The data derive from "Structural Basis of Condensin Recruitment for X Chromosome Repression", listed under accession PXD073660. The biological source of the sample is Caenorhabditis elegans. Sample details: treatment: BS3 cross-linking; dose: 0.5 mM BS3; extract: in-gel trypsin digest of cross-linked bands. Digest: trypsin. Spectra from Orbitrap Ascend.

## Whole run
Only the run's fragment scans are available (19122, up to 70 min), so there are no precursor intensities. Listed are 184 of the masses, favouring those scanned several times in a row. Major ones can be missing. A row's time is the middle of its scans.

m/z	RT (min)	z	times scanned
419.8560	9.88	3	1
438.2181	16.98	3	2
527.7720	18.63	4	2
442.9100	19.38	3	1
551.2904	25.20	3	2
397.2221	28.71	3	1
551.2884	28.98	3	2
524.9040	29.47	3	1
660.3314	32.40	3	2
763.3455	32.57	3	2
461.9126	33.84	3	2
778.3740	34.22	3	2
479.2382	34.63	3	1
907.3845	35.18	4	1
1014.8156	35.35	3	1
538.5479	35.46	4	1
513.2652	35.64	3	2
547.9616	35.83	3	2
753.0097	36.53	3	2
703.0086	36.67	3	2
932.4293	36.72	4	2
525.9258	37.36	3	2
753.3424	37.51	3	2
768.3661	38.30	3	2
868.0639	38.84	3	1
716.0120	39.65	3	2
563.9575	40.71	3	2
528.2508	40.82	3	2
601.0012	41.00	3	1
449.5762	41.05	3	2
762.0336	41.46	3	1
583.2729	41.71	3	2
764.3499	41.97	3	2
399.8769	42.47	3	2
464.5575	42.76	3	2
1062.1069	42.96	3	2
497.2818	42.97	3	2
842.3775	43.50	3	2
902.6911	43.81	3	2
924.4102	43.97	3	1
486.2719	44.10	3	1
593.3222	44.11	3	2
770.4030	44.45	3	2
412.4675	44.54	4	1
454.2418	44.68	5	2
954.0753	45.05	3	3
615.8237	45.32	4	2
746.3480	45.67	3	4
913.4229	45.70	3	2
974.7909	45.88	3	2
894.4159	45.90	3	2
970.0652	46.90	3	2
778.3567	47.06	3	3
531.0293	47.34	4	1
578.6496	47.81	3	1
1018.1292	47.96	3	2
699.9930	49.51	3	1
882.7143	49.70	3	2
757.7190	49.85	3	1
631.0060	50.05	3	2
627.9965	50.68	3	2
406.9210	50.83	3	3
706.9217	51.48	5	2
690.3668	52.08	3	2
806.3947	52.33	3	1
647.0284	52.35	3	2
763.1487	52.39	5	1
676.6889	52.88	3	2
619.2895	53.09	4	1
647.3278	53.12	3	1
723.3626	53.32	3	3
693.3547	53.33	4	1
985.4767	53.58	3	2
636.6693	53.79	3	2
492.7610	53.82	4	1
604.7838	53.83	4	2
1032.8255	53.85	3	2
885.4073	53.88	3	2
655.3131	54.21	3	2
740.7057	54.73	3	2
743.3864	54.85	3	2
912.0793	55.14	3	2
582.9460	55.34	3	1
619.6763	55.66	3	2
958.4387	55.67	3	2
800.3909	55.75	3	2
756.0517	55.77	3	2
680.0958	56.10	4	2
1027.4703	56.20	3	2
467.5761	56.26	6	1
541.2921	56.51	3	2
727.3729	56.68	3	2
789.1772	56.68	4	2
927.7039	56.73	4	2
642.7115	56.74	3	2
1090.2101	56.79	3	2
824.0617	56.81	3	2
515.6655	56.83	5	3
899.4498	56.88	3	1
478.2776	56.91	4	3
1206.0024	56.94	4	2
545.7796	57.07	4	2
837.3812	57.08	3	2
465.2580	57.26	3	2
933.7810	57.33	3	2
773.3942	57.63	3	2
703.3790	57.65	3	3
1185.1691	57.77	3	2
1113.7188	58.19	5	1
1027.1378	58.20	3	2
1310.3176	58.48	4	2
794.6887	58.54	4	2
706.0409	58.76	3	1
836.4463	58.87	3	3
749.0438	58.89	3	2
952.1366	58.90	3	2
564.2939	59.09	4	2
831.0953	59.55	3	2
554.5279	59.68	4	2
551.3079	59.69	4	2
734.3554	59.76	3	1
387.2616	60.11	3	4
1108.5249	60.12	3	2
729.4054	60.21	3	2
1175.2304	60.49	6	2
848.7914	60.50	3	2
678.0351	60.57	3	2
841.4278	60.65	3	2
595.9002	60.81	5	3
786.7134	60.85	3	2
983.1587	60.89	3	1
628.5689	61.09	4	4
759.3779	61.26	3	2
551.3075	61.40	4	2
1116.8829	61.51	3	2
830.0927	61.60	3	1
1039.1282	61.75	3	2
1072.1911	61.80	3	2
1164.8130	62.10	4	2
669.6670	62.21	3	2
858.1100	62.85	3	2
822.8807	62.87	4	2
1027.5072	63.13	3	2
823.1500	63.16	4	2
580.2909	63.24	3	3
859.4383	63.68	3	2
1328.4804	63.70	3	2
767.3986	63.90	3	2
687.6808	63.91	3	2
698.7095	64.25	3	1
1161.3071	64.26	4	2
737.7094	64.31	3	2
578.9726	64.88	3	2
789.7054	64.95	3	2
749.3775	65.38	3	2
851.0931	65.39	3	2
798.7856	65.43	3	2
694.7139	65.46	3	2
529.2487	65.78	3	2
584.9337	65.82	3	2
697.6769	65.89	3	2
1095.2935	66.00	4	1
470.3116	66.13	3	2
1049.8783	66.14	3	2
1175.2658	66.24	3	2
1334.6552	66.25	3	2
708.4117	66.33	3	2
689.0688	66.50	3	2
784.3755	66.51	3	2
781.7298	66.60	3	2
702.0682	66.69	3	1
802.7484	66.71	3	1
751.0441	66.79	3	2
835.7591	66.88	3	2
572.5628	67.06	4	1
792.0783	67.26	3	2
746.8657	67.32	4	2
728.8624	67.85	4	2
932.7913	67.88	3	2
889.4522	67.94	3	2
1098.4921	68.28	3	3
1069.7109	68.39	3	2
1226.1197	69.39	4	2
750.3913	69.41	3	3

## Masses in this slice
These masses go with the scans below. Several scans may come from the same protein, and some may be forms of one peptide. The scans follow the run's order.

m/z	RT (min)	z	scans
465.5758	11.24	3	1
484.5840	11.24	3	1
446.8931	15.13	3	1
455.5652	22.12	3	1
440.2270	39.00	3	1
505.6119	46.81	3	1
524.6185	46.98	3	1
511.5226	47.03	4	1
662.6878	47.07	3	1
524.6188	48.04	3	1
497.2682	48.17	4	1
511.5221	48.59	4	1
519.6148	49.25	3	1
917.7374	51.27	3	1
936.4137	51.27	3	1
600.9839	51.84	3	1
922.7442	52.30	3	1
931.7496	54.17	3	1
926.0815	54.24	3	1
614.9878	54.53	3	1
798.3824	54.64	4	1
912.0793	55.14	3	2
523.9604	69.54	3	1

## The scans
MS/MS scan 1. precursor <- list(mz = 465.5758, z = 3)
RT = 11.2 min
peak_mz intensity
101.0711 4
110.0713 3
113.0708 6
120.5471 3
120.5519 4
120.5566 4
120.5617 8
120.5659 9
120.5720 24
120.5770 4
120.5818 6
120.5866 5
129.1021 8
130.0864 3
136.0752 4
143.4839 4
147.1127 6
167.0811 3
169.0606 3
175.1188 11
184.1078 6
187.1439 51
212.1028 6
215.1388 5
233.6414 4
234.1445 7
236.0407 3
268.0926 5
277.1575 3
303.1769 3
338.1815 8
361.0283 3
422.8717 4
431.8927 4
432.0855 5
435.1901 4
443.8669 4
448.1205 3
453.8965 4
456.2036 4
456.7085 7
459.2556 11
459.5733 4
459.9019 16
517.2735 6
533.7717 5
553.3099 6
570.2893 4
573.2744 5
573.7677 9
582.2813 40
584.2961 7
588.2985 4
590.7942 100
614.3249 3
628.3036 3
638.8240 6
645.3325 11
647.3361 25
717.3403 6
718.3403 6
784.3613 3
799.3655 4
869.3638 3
Annotated peaks: y_1 at 175.12, y_2 at 338.18, y_3^2 at 233.64, y_4 at 553.31, y_4^2 at 277.16, y_8^2 at 533.77, y_9^2 at 590.79, y_10^2 at 647.34, y_10^3 at 431.89, b_2 at 215.14, b_5 at 614.32, y_9-NH3^2 at 582.28, y_10-NH3^2 at 638.82, b_8-NH3^2 at 456.71, a_2 at 187.14, p-H2O^3 at 459.57, p-NH3^3 at 459.90, immonium Y at 136.08
Best match: TINRENNSKYR (confidence 0.99)

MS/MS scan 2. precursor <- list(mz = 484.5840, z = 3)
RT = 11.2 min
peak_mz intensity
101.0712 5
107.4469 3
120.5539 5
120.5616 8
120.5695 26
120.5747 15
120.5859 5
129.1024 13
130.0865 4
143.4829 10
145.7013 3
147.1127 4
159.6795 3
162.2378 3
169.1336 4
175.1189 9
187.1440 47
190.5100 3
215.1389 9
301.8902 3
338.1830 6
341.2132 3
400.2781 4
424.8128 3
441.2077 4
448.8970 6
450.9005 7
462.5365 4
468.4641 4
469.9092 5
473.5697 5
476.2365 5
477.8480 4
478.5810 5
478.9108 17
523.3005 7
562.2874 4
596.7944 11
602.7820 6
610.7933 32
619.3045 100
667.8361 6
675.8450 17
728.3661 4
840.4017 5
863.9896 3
Against scan 1, this peptide measures about 57.02 Da heavier. Shared peaks include scan 1's b_2, y_1 and y_2. Shifted by that mass, divided by the ion's charge: that scan's y_8^2 to 562.29, y_9^2 to 619.30, y_10^2 to 675.85, y_10^3 to 450.90.
Annotated peaks: y_1 at 175.12, y_2 at 338.18, y_3 at 523.30, y_8^2 at 562.29, y_9^2 at 619.30, y_10^2 at 675.85, y_10^3 at 450.90, b_2 at 215.14, b_6 at 728.37, y_9-NH3^2 at 610.79, a_2 at 187.14, p-H2O^3 at 478.58, p-NH3^3 at 478.91
Best match: TINRENNSK(+57.02)YR (confidence 0.90)

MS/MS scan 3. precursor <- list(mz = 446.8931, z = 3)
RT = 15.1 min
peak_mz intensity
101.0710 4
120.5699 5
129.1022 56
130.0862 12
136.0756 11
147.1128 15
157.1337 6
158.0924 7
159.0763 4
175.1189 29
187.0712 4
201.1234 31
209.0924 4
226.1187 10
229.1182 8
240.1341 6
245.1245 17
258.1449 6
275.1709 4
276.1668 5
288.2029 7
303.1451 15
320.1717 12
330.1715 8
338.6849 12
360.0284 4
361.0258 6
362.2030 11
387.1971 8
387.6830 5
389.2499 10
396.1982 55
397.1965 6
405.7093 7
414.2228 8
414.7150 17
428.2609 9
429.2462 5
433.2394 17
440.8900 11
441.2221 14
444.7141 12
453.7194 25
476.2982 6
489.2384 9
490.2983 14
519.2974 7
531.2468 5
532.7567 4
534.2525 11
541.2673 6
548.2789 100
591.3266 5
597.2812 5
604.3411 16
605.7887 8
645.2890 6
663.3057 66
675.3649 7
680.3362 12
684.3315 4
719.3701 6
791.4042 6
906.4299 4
Annotated peaks: y_1 at 147.11, y_2 at 275.17, y_3 at 362.20, y_4 at 433.24, y_6^2 at 338.68, b_2 at 320.17, b_4 at 548.28, b_5 at 663.31, b_6 at 791.40, b_7 at 906.43, b_7^2 at 453.72, b_8^2 at 489.24, b_9^2 at 532.76, y_1-H2O at 129.10, y_1-NH3 at 130.09, y_2-NH3 at 258.14, y_6-NH3^2 at 330.17, y_7-NH3^2 at 387.68, b_2-NH3 at 303.15, b_6-H2O^2 at 387.20, b_7-H2O^2 at 444.71, p-H2O^3 at 440.89, p-NH3^3 at 441.22, AS internal at 159.08, DA internal at 187.07, ID-CO internal at 201.12, ID internal at 229.12, immonium Q at 101.07, immonium Y at 136.08
Best match: YRIDDKDASQK (confidence 0.99)

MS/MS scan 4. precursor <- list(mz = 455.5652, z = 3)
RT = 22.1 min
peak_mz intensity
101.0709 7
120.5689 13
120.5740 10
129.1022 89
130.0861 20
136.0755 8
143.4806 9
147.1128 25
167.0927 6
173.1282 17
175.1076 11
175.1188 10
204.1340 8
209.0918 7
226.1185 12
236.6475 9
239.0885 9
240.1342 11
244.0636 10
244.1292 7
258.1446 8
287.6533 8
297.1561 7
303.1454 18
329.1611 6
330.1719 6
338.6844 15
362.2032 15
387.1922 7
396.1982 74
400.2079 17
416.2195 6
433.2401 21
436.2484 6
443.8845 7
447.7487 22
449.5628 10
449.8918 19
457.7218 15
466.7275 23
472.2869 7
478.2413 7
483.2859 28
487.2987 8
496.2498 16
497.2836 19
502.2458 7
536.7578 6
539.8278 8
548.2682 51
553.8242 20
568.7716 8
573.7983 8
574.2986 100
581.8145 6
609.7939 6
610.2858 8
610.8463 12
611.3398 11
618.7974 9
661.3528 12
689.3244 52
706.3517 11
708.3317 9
Against scan 3, the neutral mass is about 26.02 Da heavier. The peaks in common include scan 3's y_1, y_3, y_4 and y_6^2. Moved by the same mass, divided by the ion's charge: scan 3's b_4 to 574.30, b_5 to 689.32, b_7^2 to 466.73, b_8^2 to 502.25.
Annotated peaks: y_1 at 147.11, y_3 at 362.20, y_4 at 433.24, y_5 at 548.27, y_6^2 at 338.68, y_7^2 at 396.20, b_4 at 574.30, b_4^2 at 287.65, b_5 at 689.32, b_7^2 at 466.73, b_8^2 at 502.25, b_10^2 at 609.79, y_1-H2O at 129.10, y_1-NH3 at 130.09, y_2-NH3 at 258.14, y_6-NH3^2 at 330.17, y_7-H2O^2 at 387.19, b_2-NH3 at 329.16, b_6-H2O^2 at 400.21, b_7-H2O^2 at 457.72, b_9-H2O^2 at 536.76, p-H2O^3 at 449.56, p-NH3^3 at 449.89, DK internal at 244.13, immonium Q at 101.07, immonium Y at 136.08
Best match: (+26.02)-YRIDDKDASQK (confidence 0.85)

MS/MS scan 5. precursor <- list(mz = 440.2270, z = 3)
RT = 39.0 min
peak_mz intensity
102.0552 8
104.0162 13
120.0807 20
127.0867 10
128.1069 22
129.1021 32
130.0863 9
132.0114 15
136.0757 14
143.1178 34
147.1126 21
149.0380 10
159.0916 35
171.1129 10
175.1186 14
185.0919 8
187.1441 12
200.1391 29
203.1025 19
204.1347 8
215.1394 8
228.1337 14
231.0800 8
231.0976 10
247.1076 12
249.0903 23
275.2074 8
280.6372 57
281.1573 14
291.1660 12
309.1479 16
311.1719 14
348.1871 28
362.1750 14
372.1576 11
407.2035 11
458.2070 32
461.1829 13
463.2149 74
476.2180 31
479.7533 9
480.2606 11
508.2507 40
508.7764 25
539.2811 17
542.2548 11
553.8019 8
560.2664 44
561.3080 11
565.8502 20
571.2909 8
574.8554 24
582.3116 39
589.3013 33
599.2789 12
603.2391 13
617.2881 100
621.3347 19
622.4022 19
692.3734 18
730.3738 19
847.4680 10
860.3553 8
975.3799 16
Annotated peaks: y_1 at 147.11, y_2 at 204.13, y_3 at 291.17, y_4 at 348.19, y_5 at 463.21, y_6 at 560.27, y_6^2 at 280.64, y_7 at 617.29, y_7^2 at 309.15, y_8 at 730.37, b_2 at 228.13, b_4 at 476.22, b_5 at 589.30, y_1-H2O at 129.10, y_1-NH3 at 130.09, y_6-H2O at 542.25, y_7-H2O at 599.28, b_3-H2O at 311.17, b_4-H2O at 458.21, b_5-H2O at 571.29, a_2 at 200.14, a_5 at 561.31, LG-CO internal at 143.12, LG internal at 171.11, LT-CO internal at 187.14, LT internal at 215.14, TM(+15.99)-H2O internal at 231.08, TM(+15.99) internal at 249.09, LTM(+15.99) internal at 362.18
Best match: NLTM(+15.99)ILGPN(+0.98)GSGK (confidence 0.99)

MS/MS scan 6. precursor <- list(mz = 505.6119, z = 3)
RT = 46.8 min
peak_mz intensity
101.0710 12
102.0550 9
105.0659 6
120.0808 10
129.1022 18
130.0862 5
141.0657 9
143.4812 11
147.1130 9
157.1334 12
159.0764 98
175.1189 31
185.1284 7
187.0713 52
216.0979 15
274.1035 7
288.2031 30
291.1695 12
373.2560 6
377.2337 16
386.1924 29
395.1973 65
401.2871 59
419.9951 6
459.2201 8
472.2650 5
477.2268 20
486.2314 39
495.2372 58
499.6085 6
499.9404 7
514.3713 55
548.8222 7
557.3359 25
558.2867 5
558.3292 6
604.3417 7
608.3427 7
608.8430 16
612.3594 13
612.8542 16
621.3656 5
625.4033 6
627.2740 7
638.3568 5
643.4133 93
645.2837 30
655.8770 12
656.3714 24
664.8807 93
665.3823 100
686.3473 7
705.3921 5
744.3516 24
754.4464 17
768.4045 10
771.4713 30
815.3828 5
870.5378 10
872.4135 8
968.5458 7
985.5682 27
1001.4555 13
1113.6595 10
Annotated peaks: y_1 at 175.12, y_2 at 288.20, y_3 at 401.29, y_4 at 514.37, y_5 at 643.41, y_6 at 771.47, y_7 at 870.54, y_8 at 985.57, y_9 at 1113.66, y_9^2 at 557.34, y_10^2 at 621.37, y_11^2 at 664.88, b_2 at 187.07, b_3 at 274.10, b_6 at 645.28, b_7 at 744.35, b_8 at 872.41, b_9 at 1001.46, y_5-H2O at 625.40, y_6-NH3 at 754.45, y_6-H2O^2 at 377.23, y_8-NH3 at 968.55, y_9-NH3^2 at 548.82, y_10-H2O^2 at 612.36, y_10-NH3^2 at 612.85, y_11-H2O^2 at 655.88, y_11-NH3^2 at 656.37, b_6-H2O at 627.27, a_2 at 159.08, p-H2O^3 at 499.61, p-NH3^3 at 499.94, SQ internal at 216.10, SQKD internal at 459.22, immonium Q at 101.07, immonium E at 102.06, y_11^2 13C at 665.38
Best match: DASQKDVQELLLR (confidence 0.99)

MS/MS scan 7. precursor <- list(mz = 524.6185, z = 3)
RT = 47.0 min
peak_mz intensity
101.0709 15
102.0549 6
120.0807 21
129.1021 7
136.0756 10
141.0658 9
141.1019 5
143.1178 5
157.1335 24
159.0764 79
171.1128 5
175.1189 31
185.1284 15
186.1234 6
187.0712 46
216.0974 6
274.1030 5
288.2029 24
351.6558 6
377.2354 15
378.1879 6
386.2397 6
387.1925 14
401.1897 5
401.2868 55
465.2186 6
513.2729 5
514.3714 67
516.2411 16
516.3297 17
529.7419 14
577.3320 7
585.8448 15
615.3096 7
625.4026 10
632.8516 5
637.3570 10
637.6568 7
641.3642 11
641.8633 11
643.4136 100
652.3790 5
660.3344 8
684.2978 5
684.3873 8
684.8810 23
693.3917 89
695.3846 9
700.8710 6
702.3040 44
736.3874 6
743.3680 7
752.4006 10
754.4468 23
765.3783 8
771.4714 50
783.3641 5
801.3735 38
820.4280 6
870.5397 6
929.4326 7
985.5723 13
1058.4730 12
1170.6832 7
Relative to scan 6, the neutral mass is about 57.02 Da heavier. The peaks in common include scan 6's y_1, y_2, y_3, y_4, y_5, y_6, y_7 and y_8. Moved by the same mass: that scan's b_6 to 702.30, b_7 to 801.37, b_8 to 929.43, b_9 to 1058.47, y_9 to 1170.68.
Annotated peaks: y_1 at 175.12, y_2 at 288.20, y_3 at 401.29, y_4 at 514.37, y_5 at 643.41, y_6 at 771.47, y_6^2 at 386.24, y_7 at 870.54, y_8 at 985.57, y_9 at 1170.68, y_9^2 at 585.84, y_11^2 at 693.39, b_2 at 187.07, b_3 at 274.10, b_6 at 702.30, b_6^2 at 351.66, b_7 at 801.37, b_7^2 at 401.19, b_8 at 929.43, b_8^2 at 465.22, b_9 at 1058.47, b_9^2 at 529.74, y_5-H2O at 625.40, y_6-NH3 at 754.45, y_6-H2O^2 at 377.24, y_9-NH3^2 at 577.33, y_10-NH3^2 at 641.36, y_11-H2O^2 at 684.39, y_11-NH3^2 at 684.88, b_6-H2O at 684.30, b_7-H2O at 783.36, a_2 at 159.08, SQ internal at 216.10, SQK(+57.02)D internal at 516.24, immonium Q at 101.07, immonium E at 102.05, y_10-NH3^2 13C at 641.86
Best match: DASQK(+57.02)DVQELLLR (confidence 0.85)

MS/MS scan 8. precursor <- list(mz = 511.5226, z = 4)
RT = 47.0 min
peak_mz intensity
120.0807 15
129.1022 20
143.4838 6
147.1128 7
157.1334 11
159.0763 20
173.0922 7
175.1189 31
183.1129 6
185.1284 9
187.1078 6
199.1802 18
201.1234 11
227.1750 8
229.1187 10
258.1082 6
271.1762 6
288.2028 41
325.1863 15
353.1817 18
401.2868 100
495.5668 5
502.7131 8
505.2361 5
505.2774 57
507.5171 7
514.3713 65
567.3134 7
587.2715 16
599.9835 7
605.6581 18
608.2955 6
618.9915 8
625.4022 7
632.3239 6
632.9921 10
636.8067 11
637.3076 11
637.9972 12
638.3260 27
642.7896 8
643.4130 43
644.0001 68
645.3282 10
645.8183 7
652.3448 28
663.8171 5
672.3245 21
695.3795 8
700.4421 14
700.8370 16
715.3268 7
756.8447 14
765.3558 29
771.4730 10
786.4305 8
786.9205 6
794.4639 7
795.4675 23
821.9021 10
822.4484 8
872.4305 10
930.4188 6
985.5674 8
Annotated peaks: none made
Best match: no peptide assigned

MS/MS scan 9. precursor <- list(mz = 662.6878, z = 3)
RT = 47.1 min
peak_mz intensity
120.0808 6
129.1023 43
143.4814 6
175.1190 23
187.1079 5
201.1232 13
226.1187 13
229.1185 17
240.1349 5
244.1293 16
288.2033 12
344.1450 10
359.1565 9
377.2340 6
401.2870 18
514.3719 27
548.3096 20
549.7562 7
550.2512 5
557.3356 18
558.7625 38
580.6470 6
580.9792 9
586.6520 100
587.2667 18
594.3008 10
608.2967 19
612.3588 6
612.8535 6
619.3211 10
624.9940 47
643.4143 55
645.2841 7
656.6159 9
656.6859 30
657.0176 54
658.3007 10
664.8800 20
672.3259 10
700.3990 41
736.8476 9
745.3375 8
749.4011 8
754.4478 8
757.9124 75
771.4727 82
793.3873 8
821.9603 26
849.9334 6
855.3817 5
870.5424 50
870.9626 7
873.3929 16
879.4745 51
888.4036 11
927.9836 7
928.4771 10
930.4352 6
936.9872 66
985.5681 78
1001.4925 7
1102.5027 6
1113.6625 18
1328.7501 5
Relative to scan 7, this peptide measures about 414.21 Da heavier. The peaks in common include that scan's y_1, y_2, y_3, y_4, y_5, y_6, y_7 and y_8. Shifted by that mass, divided by the ion's charge: that scan's b_6^2 to 558.76 (b_10^2 here), b_7^2 to 608.30 (b_11^2 here), b_8^2 to 672.33 (b_12^2 here), b_9^2 to 736.85 (b_13^2 here).
Annotated peaks: y_1 at 175.12, y_2 at 288.20, y_3 at 401.29, y_4 at 514.37, y_5 at 643.41, y_6 at 771.47, y_7 at 870.54, y_8 at 985.57, y_9 at 1113.66, y_9^2 at 557.34, y_11 at 1328.75, y_11^2 at 664.88, y_12^2 at 700.40, y_13^2 at 757.91, y_14^2 at 821.96, y_14^3 at 548.31, y_15^2 at 879.47, y_15^3 at 586.65, y_16^2 at 936.99, y_16^3 at 624.99, b_2 at 229.12, b_3 at 344.15, b_5 at 587.27, b_6 at 658.30, b_7 at 745.34, b_8 at 873.39, b_9 at 1001.49, b_10^2 at 558.76, b_11^2 at 608.30, b_12^2 at 672.33, b_13^2 at 736.85, b_14^2 at 793.39, b_15^2 at 849.93, y_6-NH3 at 754.45, y_6-H2O^2 at 377.23, y_10-H2O^2 at 612.36, y_10-NH3^2 at 612.85, y_13-NH3^2 at 749.40, y_15-NH3^2 at 870.96, y_16-H2O^2 at 927.98, y_16-NH3^2 at 928.48, b_8-H2O at 855.38, b_10-H2O^2 at 549.76, b_10-NH3^2 at 550.25, a_2 at 201.12, p-H2O^3 at 656.69, p-NH3^3 at 657.02, DK internal at 244.13, DDK internal at 359.16
Best match: IDDKDASQKDVQELLLR (confidence 0.99)

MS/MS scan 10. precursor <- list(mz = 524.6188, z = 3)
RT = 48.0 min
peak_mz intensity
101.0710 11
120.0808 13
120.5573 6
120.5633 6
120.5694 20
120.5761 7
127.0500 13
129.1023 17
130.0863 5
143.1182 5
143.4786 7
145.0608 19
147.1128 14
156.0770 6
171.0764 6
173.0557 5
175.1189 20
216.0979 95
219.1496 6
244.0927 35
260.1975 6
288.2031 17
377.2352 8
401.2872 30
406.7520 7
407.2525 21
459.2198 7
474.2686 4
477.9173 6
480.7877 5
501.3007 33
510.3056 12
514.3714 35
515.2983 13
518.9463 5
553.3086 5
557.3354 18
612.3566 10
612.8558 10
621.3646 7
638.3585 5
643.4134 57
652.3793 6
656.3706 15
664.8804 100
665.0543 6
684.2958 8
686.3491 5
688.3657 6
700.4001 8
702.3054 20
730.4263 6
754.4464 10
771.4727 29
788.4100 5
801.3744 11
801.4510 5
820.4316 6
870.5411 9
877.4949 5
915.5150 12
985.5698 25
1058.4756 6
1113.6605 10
The same precursor as scan 7. A modification may sit on another residue here, which would move the fragments between the two sites. The peaks in common include scan 7's y_1, y_2, y_3, y_4, y_5, y_6, y_7 and y_8.
Annotated peaks: y_1 at 175.12, y_2 at 288.20, y_3 at 401.29, y_4 at 514.37, y_5 at 643.41, y_6 at 771.47, y_7 at 870.54, y_8 at 985.57, y_9 at 1113.66, y_9^2 at 557.34, y_10^2 at 621.36, y_11^2 at 664.88, y_12^2 at 700.40, b_1 at 173.06, b_2 at 244.09, b_6 at 702.31, b_7 at 801.37, b_9 at 1058.48, y_6-NH3 at 754.45, y_6-H2O^2 at 377.24, y_10-H2O^2 at 612.36, y_10-NH3^2 at 612.86, y_11-NH3^2 at 656.37, b_6-H2O at 684.30, a_1 at 145.06, a_2 at 216.10, p-NH3^3 at 518.95, SQKD internal at 459.22, immonium Q at 101.07
Best match: (+57.02)-DASQKDVQELLLR (confidence 0.75); alternatively D(+57.02)ASQKDVQELLLR (confidence 0.15)
Positional isomers that this scan does not fully resolve.

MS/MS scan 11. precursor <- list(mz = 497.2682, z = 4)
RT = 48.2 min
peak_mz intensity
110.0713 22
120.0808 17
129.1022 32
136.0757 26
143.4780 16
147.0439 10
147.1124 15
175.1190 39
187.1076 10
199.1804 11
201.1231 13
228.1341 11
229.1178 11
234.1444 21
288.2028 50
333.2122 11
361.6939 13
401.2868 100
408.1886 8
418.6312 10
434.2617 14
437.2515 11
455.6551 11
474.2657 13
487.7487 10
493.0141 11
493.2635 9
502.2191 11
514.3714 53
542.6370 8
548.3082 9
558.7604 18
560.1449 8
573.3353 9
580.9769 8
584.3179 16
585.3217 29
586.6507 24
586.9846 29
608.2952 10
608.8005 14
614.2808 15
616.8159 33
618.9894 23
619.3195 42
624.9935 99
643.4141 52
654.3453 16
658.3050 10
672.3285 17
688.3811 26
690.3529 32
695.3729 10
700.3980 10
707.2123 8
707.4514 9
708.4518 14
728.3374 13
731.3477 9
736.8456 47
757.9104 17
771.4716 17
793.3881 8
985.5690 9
The same neutral mass as scan 9, at another charge. Shared peaks include that scan's y_5, y_6, y_8, y_12^2, y_13^2, y_14^3, y_15^3 and y_16^3.
Annotated peaks: y_1 at 175.12, y_2 at 288.20, y_3 at 401.29, y_4 at 514.37, y_5 at 643.41, y_6 at 771.47, y_8 at 985.57, y_12^2 at 700.40, y_13^2 at 757.91, y_14^3 at 548.31, y_15^3 at 586.65, y_16^3 at 624.99, b_2 at 229.12, b_6 at 658.31, b_10^2 at 558.76, b_11^2 at 608.30, b_12^2 at 672.33, b_13^2 at 736.85, b_14^2 at 793.39, b_13-NH3^2 at 728.34, a_2 at 201.12, p-NH3^4 at 493.01, VQ internal at 228.13, p-NH3^4 13C at 493.26, y_15^3 13C at 586.98, b_11^2 13C at 608.80
Best match: IDDKDASQKDVQELLLR (confidence 0.99)

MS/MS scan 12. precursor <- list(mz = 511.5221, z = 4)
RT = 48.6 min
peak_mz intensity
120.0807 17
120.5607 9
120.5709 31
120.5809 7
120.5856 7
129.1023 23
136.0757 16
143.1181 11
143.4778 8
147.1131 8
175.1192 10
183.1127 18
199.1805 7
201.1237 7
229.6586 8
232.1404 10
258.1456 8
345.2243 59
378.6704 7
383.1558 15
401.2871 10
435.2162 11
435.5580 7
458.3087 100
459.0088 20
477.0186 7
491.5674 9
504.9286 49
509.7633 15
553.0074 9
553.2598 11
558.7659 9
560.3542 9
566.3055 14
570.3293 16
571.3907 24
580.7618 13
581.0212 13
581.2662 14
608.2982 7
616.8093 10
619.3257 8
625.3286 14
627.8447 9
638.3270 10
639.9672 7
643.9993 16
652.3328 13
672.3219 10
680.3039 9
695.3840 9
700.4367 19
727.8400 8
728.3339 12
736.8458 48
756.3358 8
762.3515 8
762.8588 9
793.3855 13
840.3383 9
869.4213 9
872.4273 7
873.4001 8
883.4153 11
Annotated peaks: none made
Best match: no confident match

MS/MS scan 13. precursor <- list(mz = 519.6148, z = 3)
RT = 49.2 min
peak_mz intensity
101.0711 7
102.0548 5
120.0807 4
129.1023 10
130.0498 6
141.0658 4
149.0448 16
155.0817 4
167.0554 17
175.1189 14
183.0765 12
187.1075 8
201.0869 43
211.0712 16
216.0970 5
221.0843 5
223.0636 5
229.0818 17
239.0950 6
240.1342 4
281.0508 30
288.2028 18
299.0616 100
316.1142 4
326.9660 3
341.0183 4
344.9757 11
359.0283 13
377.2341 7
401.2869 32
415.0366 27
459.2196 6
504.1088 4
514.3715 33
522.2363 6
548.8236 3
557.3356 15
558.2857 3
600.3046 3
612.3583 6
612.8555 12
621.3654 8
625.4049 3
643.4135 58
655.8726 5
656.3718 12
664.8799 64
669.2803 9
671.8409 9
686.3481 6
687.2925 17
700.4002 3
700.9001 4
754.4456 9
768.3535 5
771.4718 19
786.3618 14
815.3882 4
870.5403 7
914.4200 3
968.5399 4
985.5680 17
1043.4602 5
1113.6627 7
Relative to scan 7, the neutral mass is about 15.01 Da lighter. Shared peaks include scan 7's y_1, y_2, y_3, y_4, y_5, y_6, y_7 and y_8. Moved by the same mass, divided by the ion's charge: that scan's b_6 to 687.29, b_7 to 786.36, b_8 to 914.42, b_9 to 1043.46, b_9^2 to 522.24.
Annotated peaks: y_1 at 175.12, y_2 at 288.20, y_3 at 401.29, y_4 at 514.37, y_5 at 643.41, y_6 at 771.47, y_7 at 870.54, y_8 at 985.57, y_9 at 1113.66, y_9^2 at 557.34, y_10^2 at 621.37, y_11^2 at 664.88, y_12^2 at 700.40, b_2 at 229.08, b_3 at 316.11, b_6 at 687.29, b_7 at 786.36, b_8 at 914.42, b_9 at 1043.46, b_9^2 at 522.24, y_5-H2O at 625.40, y_6-NH3 at 754.45, y_6-H2O^2 at 377.23, y_8-NH3 at 968.54, y_9-NH3^2 at 548.82, y_10-H2O^2 at 612.36, y_10-NH3^2 at 612.86, y_11-H2O^2 at 655.87, y_11-NH3^2 at 656.37, b_2-H2O at 211.07, b_6-H2O at 669.28, b_7-H2O at 768.35, a_1 at 130.05, a_2 at 201.09, SQ internal at 216.10, SQKD internal at 459.22, immonium Q at 101.07, immonium E at 102.05, y_12^2 13C at 700.90
Best match: (+42.01)-DASQKDVQELLLR (confidence 0.85)

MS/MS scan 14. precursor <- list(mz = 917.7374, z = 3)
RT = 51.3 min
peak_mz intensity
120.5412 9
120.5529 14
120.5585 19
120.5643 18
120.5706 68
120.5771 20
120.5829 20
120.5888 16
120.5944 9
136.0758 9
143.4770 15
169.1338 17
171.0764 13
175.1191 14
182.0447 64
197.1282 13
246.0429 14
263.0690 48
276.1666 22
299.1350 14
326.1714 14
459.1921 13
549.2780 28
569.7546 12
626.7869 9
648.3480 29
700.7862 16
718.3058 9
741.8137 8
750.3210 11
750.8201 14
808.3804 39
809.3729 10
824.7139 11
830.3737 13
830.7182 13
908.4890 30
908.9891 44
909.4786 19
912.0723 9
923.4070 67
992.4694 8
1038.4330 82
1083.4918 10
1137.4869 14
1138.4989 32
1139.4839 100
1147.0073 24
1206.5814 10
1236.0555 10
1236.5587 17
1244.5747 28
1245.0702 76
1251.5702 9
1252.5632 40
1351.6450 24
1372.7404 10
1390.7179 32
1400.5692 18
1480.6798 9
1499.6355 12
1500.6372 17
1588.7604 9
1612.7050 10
Annotated peaks: y_1 at 175.12, y_2 at 276.17, y_4 at 549.28, y_5 at 648.35, y_6 at 808.38, y_7 at 923.41, y_8 at 1038.43, y_9 at 1139.48, y_10 at 1252.56, y_10^2 at 626.79, y_11 at 1351.65, y_12 at 1480.68, y_18^2 at 1147.01, y_20^2 at 1245.07, b_2 at 263.07, b_4 at 459.19, b_11 at 1400.57, b_11^2 at 700.79, b_12 at 1499.64, b_12^2 at 750.32, b_13 at 1612.71, y_18-NH3^2 at 1138.50, y_20-H2O^2 at 1236.06, y_20-NH3^2 at 1236.56, b_12-NH3^2 at 741.81, PV-CO internal at 169.13, PV internal at 197.13, PVE internal at 326.17, PVENYD internal at 718.31, immonium Y at 136.08, b_12^2 13C at 750.82, b_12 13C at 1500.64
Best match: DM(+15.99)PVENYDKYEVLTDN(+0.98)C(+57.02)VC(+57.02)ITR (confidence 0.99)

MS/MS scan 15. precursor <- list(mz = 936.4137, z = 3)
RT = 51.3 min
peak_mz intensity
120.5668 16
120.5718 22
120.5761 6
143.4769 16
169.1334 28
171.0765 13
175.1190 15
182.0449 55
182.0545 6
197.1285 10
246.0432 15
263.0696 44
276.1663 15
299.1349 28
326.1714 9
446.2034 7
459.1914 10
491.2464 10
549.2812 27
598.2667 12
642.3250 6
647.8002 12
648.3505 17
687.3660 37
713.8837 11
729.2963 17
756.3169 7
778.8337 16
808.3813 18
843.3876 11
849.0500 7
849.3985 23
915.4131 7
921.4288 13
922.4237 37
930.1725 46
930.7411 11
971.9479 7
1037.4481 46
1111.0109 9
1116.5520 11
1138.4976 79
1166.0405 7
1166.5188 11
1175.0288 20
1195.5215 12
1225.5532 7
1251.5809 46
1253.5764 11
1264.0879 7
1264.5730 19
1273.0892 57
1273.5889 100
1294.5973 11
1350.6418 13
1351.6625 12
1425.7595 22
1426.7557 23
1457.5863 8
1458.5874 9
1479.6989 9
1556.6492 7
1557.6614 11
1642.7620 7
Annotated peaks: y_1 at 175.12, y_2 at 276.17, y_4 at 549.28, y_5 at 648.35, y_6 at 808.38, y_7 at 922.42, y_8 at 1037.45, y_9 at 1138.50, y_10 at 1251.58, y_11 at 1350.64, y_12 at 1479.70, y_13 at 1642.76, y_15^2 at 971.95, y_18^2 at 1175.03, y_20^2 at 1273.09, b_2 at 263.07, b_4 at 459.19, b_11 at 1457.59, b_11^2 at 729.30, b_12 at 1556.65, b_12^2 at 778.83, y_18-NH3^2 at 1166.52, y_20-H2O^2 at 1264.09, y_20-NH3^2 at 1264.57, p-NH3^3 at 930.74, PV-CO internal at 169.13, PV internal at 197.13, PVE internal at 326.17, y_20^2 13C at 1273.59, b_11 13C at 1458.59, b_12 13C at 1557.66
Best match: DM(+15.99)PVENYDK(+57.02)YEVLTDNC(+57.02)VC(+57.02)ITR (confidence 0.50); alternatively DM(+15.99)PVENYD(+57.02)KYEVLTDNC(+57.02)VC(+57.02)ITR (confidence 0.20)
Positional isomers that this scan does not fully resolve.

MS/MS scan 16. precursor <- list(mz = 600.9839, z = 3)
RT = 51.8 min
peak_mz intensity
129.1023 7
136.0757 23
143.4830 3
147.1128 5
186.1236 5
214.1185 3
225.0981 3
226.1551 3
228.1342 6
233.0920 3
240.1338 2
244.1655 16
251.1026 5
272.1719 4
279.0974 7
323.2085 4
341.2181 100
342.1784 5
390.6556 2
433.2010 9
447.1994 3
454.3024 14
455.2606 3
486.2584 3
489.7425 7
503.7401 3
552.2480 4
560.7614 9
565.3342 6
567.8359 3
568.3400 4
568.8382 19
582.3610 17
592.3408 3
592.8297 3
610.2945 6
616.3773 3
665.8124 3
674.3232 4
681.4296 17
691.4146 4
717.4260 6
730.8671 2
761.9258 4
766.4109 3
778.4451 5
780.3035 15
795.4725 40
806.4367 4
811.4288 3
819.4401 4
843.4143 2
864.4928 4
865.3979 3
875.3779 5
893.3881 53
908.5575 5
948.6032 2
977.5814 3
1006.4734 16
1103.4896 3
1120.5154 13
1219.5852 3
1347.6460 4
Annotated peaks: y_1 at 147.11, y_2 at 244.17, y_3 at 341.22, y_4 at 454.30, y_5 at 582.36, y_6 at 681.43, y_7 at 795.47, y_8 at 908.56, y_10^2 at 568.84, y_13^2 at 761.93, y_14^2 at 819.44, b_2 at 279.10, b_6 at 780.30, b_6^2 at 390.66, b_7 at 893.39, b_7^2 at 447.20, b_8 at 1006.47, b_8^2 at 503.74, b_9 at 1120.52, b_9^2 at 560.76, b_10 at 1219.59, b_10^2 at 610.29, b_11 at 1347.65, b_11^2 at 674.32, b_12^2 at 730.87, y_1-H2O at 129.10, y_2-H2O at 226.16, y_3-H2O at 323.21, y_5-NH3 at 565.33, y_7-NH3 at 778.45, b_7-H2O at 875.38, b_9-NH3 at 1103.49, b_9-NH3^2 at 552.25, b_11-NH3^2 at 665.81, a_2 at 251.10, a_7 at 865.40, NV-CO internal at 186.12, NV internal at 214.12, LN internal at 228.13, NVQ internal at 342.18, LNVQ internal at 455.26, KEDL internal at 486.26, immonium Y at 136.08
Best match: YDEKEDLLNVQIPPK (confidence 0.99)

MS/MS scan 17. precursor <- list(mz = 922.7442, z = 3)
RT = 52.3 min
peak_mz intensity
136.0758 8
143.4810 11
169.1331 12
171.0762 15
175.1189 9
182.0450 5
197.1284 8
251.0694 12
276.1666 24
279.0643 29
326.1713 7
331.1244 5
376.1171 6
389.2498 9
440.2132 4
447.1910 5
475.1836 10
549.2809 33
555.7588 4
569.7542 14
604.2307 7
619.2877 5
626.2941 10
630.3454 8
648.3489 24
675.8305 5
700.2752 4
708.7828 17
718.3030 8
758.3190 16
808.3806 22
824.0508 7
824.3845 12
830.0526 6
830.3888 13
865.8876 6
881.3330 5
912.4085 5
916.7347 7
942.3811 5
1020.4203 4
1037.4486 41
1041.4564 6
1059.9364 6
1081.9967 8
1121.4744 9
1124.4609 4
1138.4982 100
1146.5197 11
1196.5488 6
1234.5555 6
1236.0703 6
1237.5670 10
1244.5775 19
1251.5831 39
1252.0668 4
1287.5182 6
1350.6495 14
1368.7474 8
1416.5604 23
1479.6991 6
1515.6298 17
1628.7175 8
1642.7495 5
Against scan 14, this peptide measures about 15.02 Da heavier. The peaks in common include that scan's y_1, y_2, y_4, y_5 and y_6.
Annotated peaks: y_1 at 175.12, y_2 at 276.17, y_3 at 389.25, y_4 at 549.28, y_5 at 648.35, y_6 at 808.38, y_8 at 1037.45, y_9 at 1138.50, y_9^2 at 569.75, y_10 at 1251.58, y_10^2 at 626.29, y_11 at 1350.65, y_11^2 at 675.83, y_12 at 1479.70, y_13 at 1642.75, y_17^2 at 1082.00, y_18^2 at 1146.52, y_20^2 at 1244.58, y_20^3 at 830.05, b_2 at 279.06, b_3 at 376.12, b_4 at 475.18, b_5 at 604.23, b_7 at 881.33, b_9 at 1124.46, b_10 at 1287.52, b_11 at 1416.56, b_11^2 at 708.78, b_12 at 1515.63, b_12^2 at 758.32, b_13 at 1628.72, b_17^2 at 1059.94, y_8-NH3 at 1020.42, y_9-NH3 at 1121.47, y_10-NH3 at 1234.56, y_20-NH3^2 at 1236.07, b_11-NH3^2 at 700.28, a_2 at 251.07, a_4 at 447.19, p-H2O^3 at 916.73, PV-CO internal at 169.13, PV internal at 197.13, PVE internal at 326.17, TDN internal at 331.12, PVEN internal at 440.21, PVENYD internal at 718.30, immonium Y at 136.08, y_20^3 13C at 830.39
Best match: DM(+31.99)PVENYDKYEVLTDNC(+57.02)VC(+57.02)ITR (confidence 0.85)

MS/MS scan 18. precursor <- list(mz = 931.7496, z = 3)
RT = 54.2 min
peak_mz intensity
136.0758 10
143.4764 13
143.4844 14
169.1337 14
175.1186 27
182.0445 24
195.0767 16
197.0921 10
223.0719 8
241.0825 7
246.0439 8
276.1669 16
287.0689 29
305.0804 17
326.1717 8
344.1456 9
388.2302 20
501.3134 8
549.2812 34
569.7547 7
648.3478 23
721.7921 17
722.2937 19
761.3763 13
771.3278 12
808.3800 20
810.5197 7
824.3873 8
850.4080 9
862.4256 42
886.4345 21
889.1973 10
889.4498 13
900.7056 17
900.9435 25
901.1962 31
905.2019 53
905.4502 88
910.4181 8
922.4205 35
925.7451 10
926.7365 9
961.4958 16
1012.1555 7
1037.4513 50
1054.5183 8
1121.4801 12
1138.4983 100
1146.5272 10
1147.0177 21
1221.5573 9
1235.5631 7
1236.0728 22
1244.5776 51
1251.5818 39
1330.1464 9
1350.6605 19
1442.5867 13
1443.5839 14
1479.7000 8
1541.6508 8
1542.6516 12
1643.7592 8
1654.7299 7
Annotated peaks: y_1 at 175.12, y_2 at 276.17, y_4 at 549.28, y_5 at 648.35, y_6 at 808.38, y_7 at 922.42, y_8 at 1037.45, y_9 at 1138.50, y_9^2 at 569.75, y_10 at 1251.58, y_11 at 1350.66, y_12 at 1479.70, y_18^2 at 1146.53, y_20^2 at 1244.58, b_11 at 1443.58, b_11^2 at 722.29, b_12 at 1542.65, y_9-NH3 at 1121.48, y_20-H2O^2 at 1235.56, y_20-NH3^2 at 1236.07, p-CH4SO^3 at 910.42, p-H2O^3 at 925.75, PVE internal at 326.17, immonium Y at 136.08
Best match: (+43.01)-DM(+15.99)PVENYDKYEVLTDNC(+57.02)VC(+57.02)ITR (confidence 0.45); alternatively DM(+15.99)PVENYDK(+43.01)YEVLTDNC(+57.02)VC(+57.02)ITR (confidence 0.10)
Positional isomers that this scan does not fully resolve.

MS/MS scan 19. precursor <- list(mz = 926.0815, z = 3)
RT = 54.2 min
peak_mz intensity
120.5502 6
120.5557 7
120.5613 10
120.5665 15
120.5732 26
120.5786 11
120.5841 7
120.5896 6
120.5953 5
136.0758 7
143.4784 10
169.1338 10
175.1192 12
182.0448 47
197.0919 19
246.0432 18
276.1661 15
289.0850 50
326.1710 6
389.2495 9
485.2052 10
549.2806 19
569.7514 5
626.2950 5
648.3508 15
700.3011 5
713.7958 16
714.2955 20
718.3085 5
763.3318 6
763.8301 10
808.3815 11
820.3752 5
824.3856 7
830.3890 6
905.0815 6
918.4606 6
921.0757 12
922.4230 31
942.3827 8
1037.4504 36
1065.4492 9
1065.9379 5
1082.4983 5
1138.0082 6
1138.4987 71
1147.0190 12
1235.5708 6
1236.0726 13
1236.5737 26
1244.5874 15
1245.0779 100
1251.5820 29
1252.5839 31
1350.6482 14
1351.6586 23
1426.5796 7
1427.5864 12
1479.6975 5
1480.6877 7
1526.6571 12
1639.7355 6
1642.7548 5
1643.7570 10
Against scan 14, this peptide measures about 25.03 Da heavier. Shared peaks include scan 14's y_1, y_2, y_4, y_5 and y_6.
Annotated peaks: y_1 at 175.12, y_2 at 276.17, y_3 at 389.25, y_4 at 549.28, y_5 at 648.35, y_6 at 808.38, y_7 at 922.42, y_8 at 1037.45, y_9 at 1138.50, y_9^2 at 569.75, y_10 at 1251.58, y_10^2 at 626.30, y_11 at 1350.65, y_12 at 1479.70, y_13 at 1642.75, y_20^2 at 1244.59, b_2 at 289.09, b_4 at 485.21, b_11 at 1426.58, b_11^2 at 713.80, b_12^2 at 763.33, y_18-NH3^2 at 1138.01, y_20-H2O^2 at 1235.57, y_20-NH3^2 at 1236.07, b_8-CH4SO at 942.38, PVE internal at 326.17, PVENYD internal at 718.31, immonium Y at 136.08, b_11^2 13C at 714.30, b_12^2 13C at 763.83, y_20-NH3^2 13C at 1236.57, y_10 13C at 1252.58, y_11 13C at 1351.66, b_11 13C at 1427.59
Best match: (+26.02)-DM(+15.99)PVENYDKYEVLTDNC(+57.02)VC(+57.02)ITR (confidence 0.85)

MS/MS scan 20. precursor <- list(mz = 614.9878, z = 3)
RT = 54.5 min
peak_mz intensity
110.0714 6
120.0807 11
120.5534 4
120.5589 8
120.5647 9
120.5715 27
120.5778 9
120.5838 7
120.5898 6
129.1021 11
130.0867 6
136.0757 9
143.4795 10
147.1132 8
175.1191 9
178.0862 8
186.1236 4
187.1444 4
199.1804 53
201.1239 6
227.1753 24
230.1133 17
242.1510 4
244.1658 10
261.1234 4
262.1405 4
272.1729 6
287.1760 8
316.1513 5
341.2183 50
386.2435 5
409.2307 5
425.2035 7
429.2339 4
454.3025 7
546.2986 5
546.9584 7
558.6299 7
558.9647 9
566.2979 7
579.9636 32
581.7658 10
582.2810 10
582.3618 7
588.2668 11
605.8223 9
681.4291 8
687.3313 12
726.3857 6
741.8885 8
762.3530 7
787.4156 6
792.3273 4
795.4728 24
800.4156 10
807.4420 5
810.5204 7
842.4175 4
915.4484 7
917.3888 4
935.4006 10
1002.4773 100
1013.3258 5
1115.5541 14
Relative to scan 16, this peptide measures about 42.01 Da heavier. Shared peaks include that scan's y_1, y_2, y_3, y_4, y_5, y_6 and y_7. Shifted by that mass, divided by the ion's charge: scan 16's b_7 to 935.40, b_9^2 to 581.77.
Annotated peaks: y_1 at 147.11, y_2 at 244.17, y_3 at 341.22, y_4 at 454.30, y_5 at 582.36, y_6 at 681.43, y_7 at 795.47, b_7 at 935.40, b_9^2 at 581.77, y_1-H2O at 129.10, y_1-NH3 at 130.09, b_7-H2O at 917.39, a_1 at 178.09, immonium Y at 136.08
Best match: (+42.01)-YDEKEDLLNVQIPPK (confidence 0.75); alternatively YDEK(+42.01)EDLLNVQIPPK (confidence 0.05)
Positional isomers that this scan does not fully resolve.

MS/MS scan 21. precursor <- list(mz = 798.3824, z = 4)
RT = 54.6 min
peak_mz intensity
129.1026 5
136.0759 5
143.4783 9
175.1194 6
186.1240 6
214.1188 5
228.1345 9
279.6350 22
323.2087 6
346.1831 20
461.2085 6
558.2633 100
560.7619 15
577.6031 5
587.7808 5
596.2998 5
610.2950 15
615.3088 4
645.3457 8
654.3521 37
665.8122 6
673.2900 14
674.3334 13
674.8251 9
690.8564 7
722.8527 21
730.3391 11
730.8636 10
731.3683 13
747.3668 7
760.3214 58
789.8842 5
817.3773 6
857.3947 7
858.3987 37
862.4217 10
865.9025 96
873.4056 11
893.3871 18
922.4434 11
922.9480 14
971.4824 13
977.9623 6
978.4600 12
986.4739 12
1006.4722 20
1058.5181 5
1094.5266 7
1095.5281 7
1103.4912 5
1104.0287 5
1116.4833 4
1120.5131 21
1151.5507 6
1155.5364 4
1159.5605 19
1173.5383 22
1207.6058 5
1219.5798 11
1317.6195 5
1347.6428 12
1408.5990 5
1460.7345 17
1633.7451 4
Against scan 16, the neutral mass is about 1389.57 Da heavier. The peaks in common include that scan's b_7, b_8, b_9, b_9^2, b_10, b_10^2, b_11 and b_12^2. Moved by the same mass: that scan's y_2 to 1633.75 (y_14 here).
Annotated peaks: y_1 at 175.12, y_3 at 346.18, y_4 at 461.21, y_5 at 558.26, y_5^2 at 279.64, y_6 at 673.29, y_7 at 760.32, y_8 at 873.41, y_10 at 1116.48, y_12 at 1408.60, y_14 at 1633.75, y_14^2 at 817.38, y_15^2 at 865.90, y_15^3 at 577.60, y_16^2 at 922.44, y_17^2 at 986.47, y_25^3 at 971.48, b_7 at 893.39, b_8 at 1006.47, b_9 at 1120.51, b_9^2 at 560.76, b_10 at 1219.58, b_10^2 at 610.30, b_11 at 1347.64, b_12 at 1460.73, b_12^2 at 730.86, b_18^2 at 1095.53, b_19^2 at 1159.56, y_15-NH3^2 at 857.39, y_17-NH3^2 at 977.96, b_9-NH3 at 1103.49, b_11-NH3^2 at 665.81, NV-CO internal at 186.12, NV internal at 214.12, LN internal at 228.13, PPK internal at 323.21, PPKYE internal at 615.31, PPKYED internal at 730.34, immonium Y at 136.08, b_12^2 13C at 731.37, y_16^2 13C at 922.95, y_17-NH3^2 13C at 978.46
Best match: YDEKEDLLNVQIPPKYEDQISDPDGNR (confidence 0.99)

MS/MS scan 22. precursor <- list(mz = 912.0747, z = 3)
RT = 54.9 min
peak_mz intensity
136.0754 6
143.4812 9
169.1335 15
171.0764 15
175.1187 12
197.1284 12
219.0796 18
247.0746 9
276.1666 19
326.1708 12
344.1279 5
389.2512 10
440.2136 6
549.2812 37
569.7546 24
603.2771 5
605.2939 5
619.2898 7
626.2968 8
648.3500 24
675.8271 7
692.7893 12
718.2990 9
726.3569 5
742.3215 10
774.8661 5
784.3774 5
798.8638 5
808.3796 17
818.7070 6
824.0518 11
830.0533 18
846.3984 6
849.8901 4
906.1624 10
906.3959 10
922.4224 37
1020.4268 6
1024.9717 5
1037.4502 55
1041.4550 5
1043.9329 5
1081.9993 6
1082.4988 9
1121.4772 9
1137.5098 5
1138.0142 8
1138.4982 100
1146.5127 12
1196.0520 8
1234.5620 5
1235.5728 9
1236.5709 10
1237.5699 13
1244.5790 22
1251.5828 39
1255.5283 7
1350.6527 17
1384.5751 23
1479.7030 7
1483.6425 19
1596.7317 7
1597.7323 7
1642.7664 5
Compared with scan 17, this peptide measures about 32.01 Da lighter. Shared peaks include scan 17's y_11, y_11^2, y_12, y_13, y_17^2, y_18^2, y_20^2 and y_20^3. Shifted by that mass, divided by the ion's charge: scan 17's b_10 to 1255.53, b_11 to 1384.58, b_11^2 to 692.79, b_12 to 1483.64, b_12^2 to 742.32.
Annotated peaks: y_1 at 175.12, y_2 at 276.17, y_3 at 389.25, y_4 at 549.28, y_5 at 648.35, y_6 at 808.38, y_7 at 922.42, y_8 at 1037.45, y_9 at 1138.50, y_9^2 at 569.75, y_10 at 1251.58, y_10^2 at 626.30, y_11 at 1350.65, y_11^2 at 675.83, y_12 at 1479.70, y_13 at 1642.77, y_16^2 at 1024.97, y_17^2 at 1082.00, y_18^2 at 1146.51, y_19^2 at 1196.05, y_20^2 at 1244.58, y_20^3 at 830.05, b_2 at 247.07, b_3 at 344.13, b_10 at 1255.53, b_11 at 1384.58, b_11^2 at 692.79, b_12 at 1483.64, b_12^2 at 742.32, b_13 at 1596.73, b_13^2 at 798.86, b_17^2 at 1043.93, y_8-NH3 at 1020.43, y_9-NH3 at 1121.48, y_10-NH3 at 1234.56, y_18-H2O^2 at 1137.51, y_18-NH3^2 at 1138.01, y_20-H2O^2 at 1235.57, a_2 at 219.08, p-NH3^3 at 906.40, PV-CO internal at 169.13, PV internal at 197.13, PVE internal at 326.17, PVEN internal at 440.21, PVENY internal at 603.28, immonium Y at 136.08, y_17^2 13C at 1082.50, b_13 13C at 1597.73
Best match: DMPVENYDKYEVLTDNC(+57.02)VC(+57.02)ITR (confidence 0.99)

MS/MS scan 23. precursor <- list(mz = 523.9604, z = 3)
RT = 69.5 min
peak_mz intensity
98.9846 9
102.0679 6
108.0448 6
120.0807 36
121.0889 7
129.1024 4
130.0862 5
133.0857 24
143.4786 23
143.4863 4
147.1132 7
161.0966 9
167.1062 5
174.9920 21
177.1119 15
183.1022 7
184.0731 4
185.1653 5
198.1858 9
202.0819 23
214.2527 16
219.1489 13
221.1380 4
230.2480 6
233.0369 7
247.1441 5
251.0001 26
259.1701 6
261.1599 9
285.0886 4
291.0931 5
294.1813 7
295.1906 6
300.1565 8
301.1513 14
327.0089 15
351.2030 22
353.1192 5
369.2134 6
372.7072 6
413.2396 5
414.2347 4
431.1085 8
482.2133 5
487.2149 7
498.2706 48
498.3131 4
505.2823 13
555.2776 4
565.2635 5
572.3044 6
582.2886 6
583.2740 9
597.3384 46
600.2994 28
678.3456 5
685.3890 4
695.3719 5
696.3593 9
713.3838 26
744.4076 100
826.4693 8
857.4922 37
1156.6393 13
Annotated peaks: y_1 at 147.11, y_2 at 294.18, y_3 at 351.20, y_4 at 498.27, y_5 at 597.34, y_6 at 744.41, y_6^2 at 372.71, y_7 at 857.49, y_10 at 1156.64, b_2 at 202.08, b_3 at 301.15, b_4 at 414.23, b_6 at 600.30, b_7 at 713.38, b_8 at 826.47, y_1-H2O at 129.10, y_1-NH3 at 130.09, b_2-H2O at 184.07, b_6-H2O at 582.29, b_6-NH3 at 583.27, b_7-H2O at 695.37, b_7-NH3 at 696.36, a_6 at 572.30, a_7 at 685.39, FV-CO internal at 219.15, FV internal at 247.14, LF internal at 261.16, IDA internal at 300.16, IDAL internal at 413.24, immonium F at 120.08
Best match: SNVIDALLFVFGFK (confidence 0.99)

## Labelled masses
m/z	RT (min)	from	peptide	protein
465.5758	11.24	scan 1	TINRENNSKYR	dpy-27
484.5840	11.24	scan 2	TINRENNSK(+57.02)YR	dpy-27
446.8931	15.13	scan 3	YRIDDKDASQK	dpy-27
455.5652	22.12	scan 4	(+26.02)-YRIDDKDASQK	dpy-27
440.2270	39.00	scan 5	NLTM(+15.99)ILGPN(+0.98)GSGK	dpy-27
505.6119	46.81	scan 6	DASQKDVQELLLR	dpy-27
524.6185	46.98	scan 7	DASQK(+57.02)DVQELLLR	dpy-27
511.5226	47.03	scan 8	unknown	-
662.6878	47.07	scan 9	IDDKDASQKDVQELLLR	dpy-27
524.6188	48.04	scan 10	(+57.02)-DASQKDVQELLLR (site uncertain)	dpy-27
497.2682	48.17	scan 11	IDDKDASQKDVQELLLR	dpy-27
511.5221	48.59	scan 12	unknown	-
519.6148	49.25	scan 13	(+42.01)-DASQKDVQELLLR	dpy-27
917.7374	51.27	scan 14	DM(+15.99)PVENYDKYEVLTDN(+0.98)C(+57.02)VC(+57.02)ITR	dpy-27
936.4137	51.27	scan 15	DM(+15.99)PVENYDK(+57.02)YEVLTDNC(+57.02)VC(+57.02)ITR (only a guess)	dpy-27, if the peptide is right
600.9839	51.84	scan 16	YDEKEDLLNVQIPPK	dpy-27
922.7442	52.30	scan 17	DM(+31.99)PVENYDKYEVLTDNC(+57.02)VC(+57.02)ITR	dpy-27
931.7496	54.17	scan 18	(+43.01)-DM(+15.99)PVENYDKYEVLTDNC(+57.02)VC(+57.02)ITR (only a guess)	dpy-27, if the peptide is right
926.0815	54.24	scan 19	(+26.02)-DM(+15.99)PVENYDKYEVLTDNC(+57.02)VC(+57.02)ITR	dpy-27
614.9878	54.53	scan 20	(+42.01)-YDEKEDLLNVQIPPK (uncertain)	dpy-27, if the peptide is right
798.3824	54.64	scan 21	YDEKEDLLNVQIPPKYEDQISDPDGNR	dpy-27
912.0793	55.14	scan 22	DMPVENYDKYEVLTDNC(+57.02)VC(+57.02)ITR	dpy-27
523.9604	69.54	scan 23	SNVIDALLFVFGFK	dpy-27

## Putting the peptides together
- Scans 1, 2, 3, 4, 5, 6, 7, 9, 10, 11, 13, 14, 16, 17, 19, 21, 22 and 23: 9 peptides of Chromosome condensation protein dpy-27 (dpy-27, P48996). These scans cover residues 64-90, 116-142 and 175-224 of its 1469 residues. Scans 15, 18 and 20 may belong here too.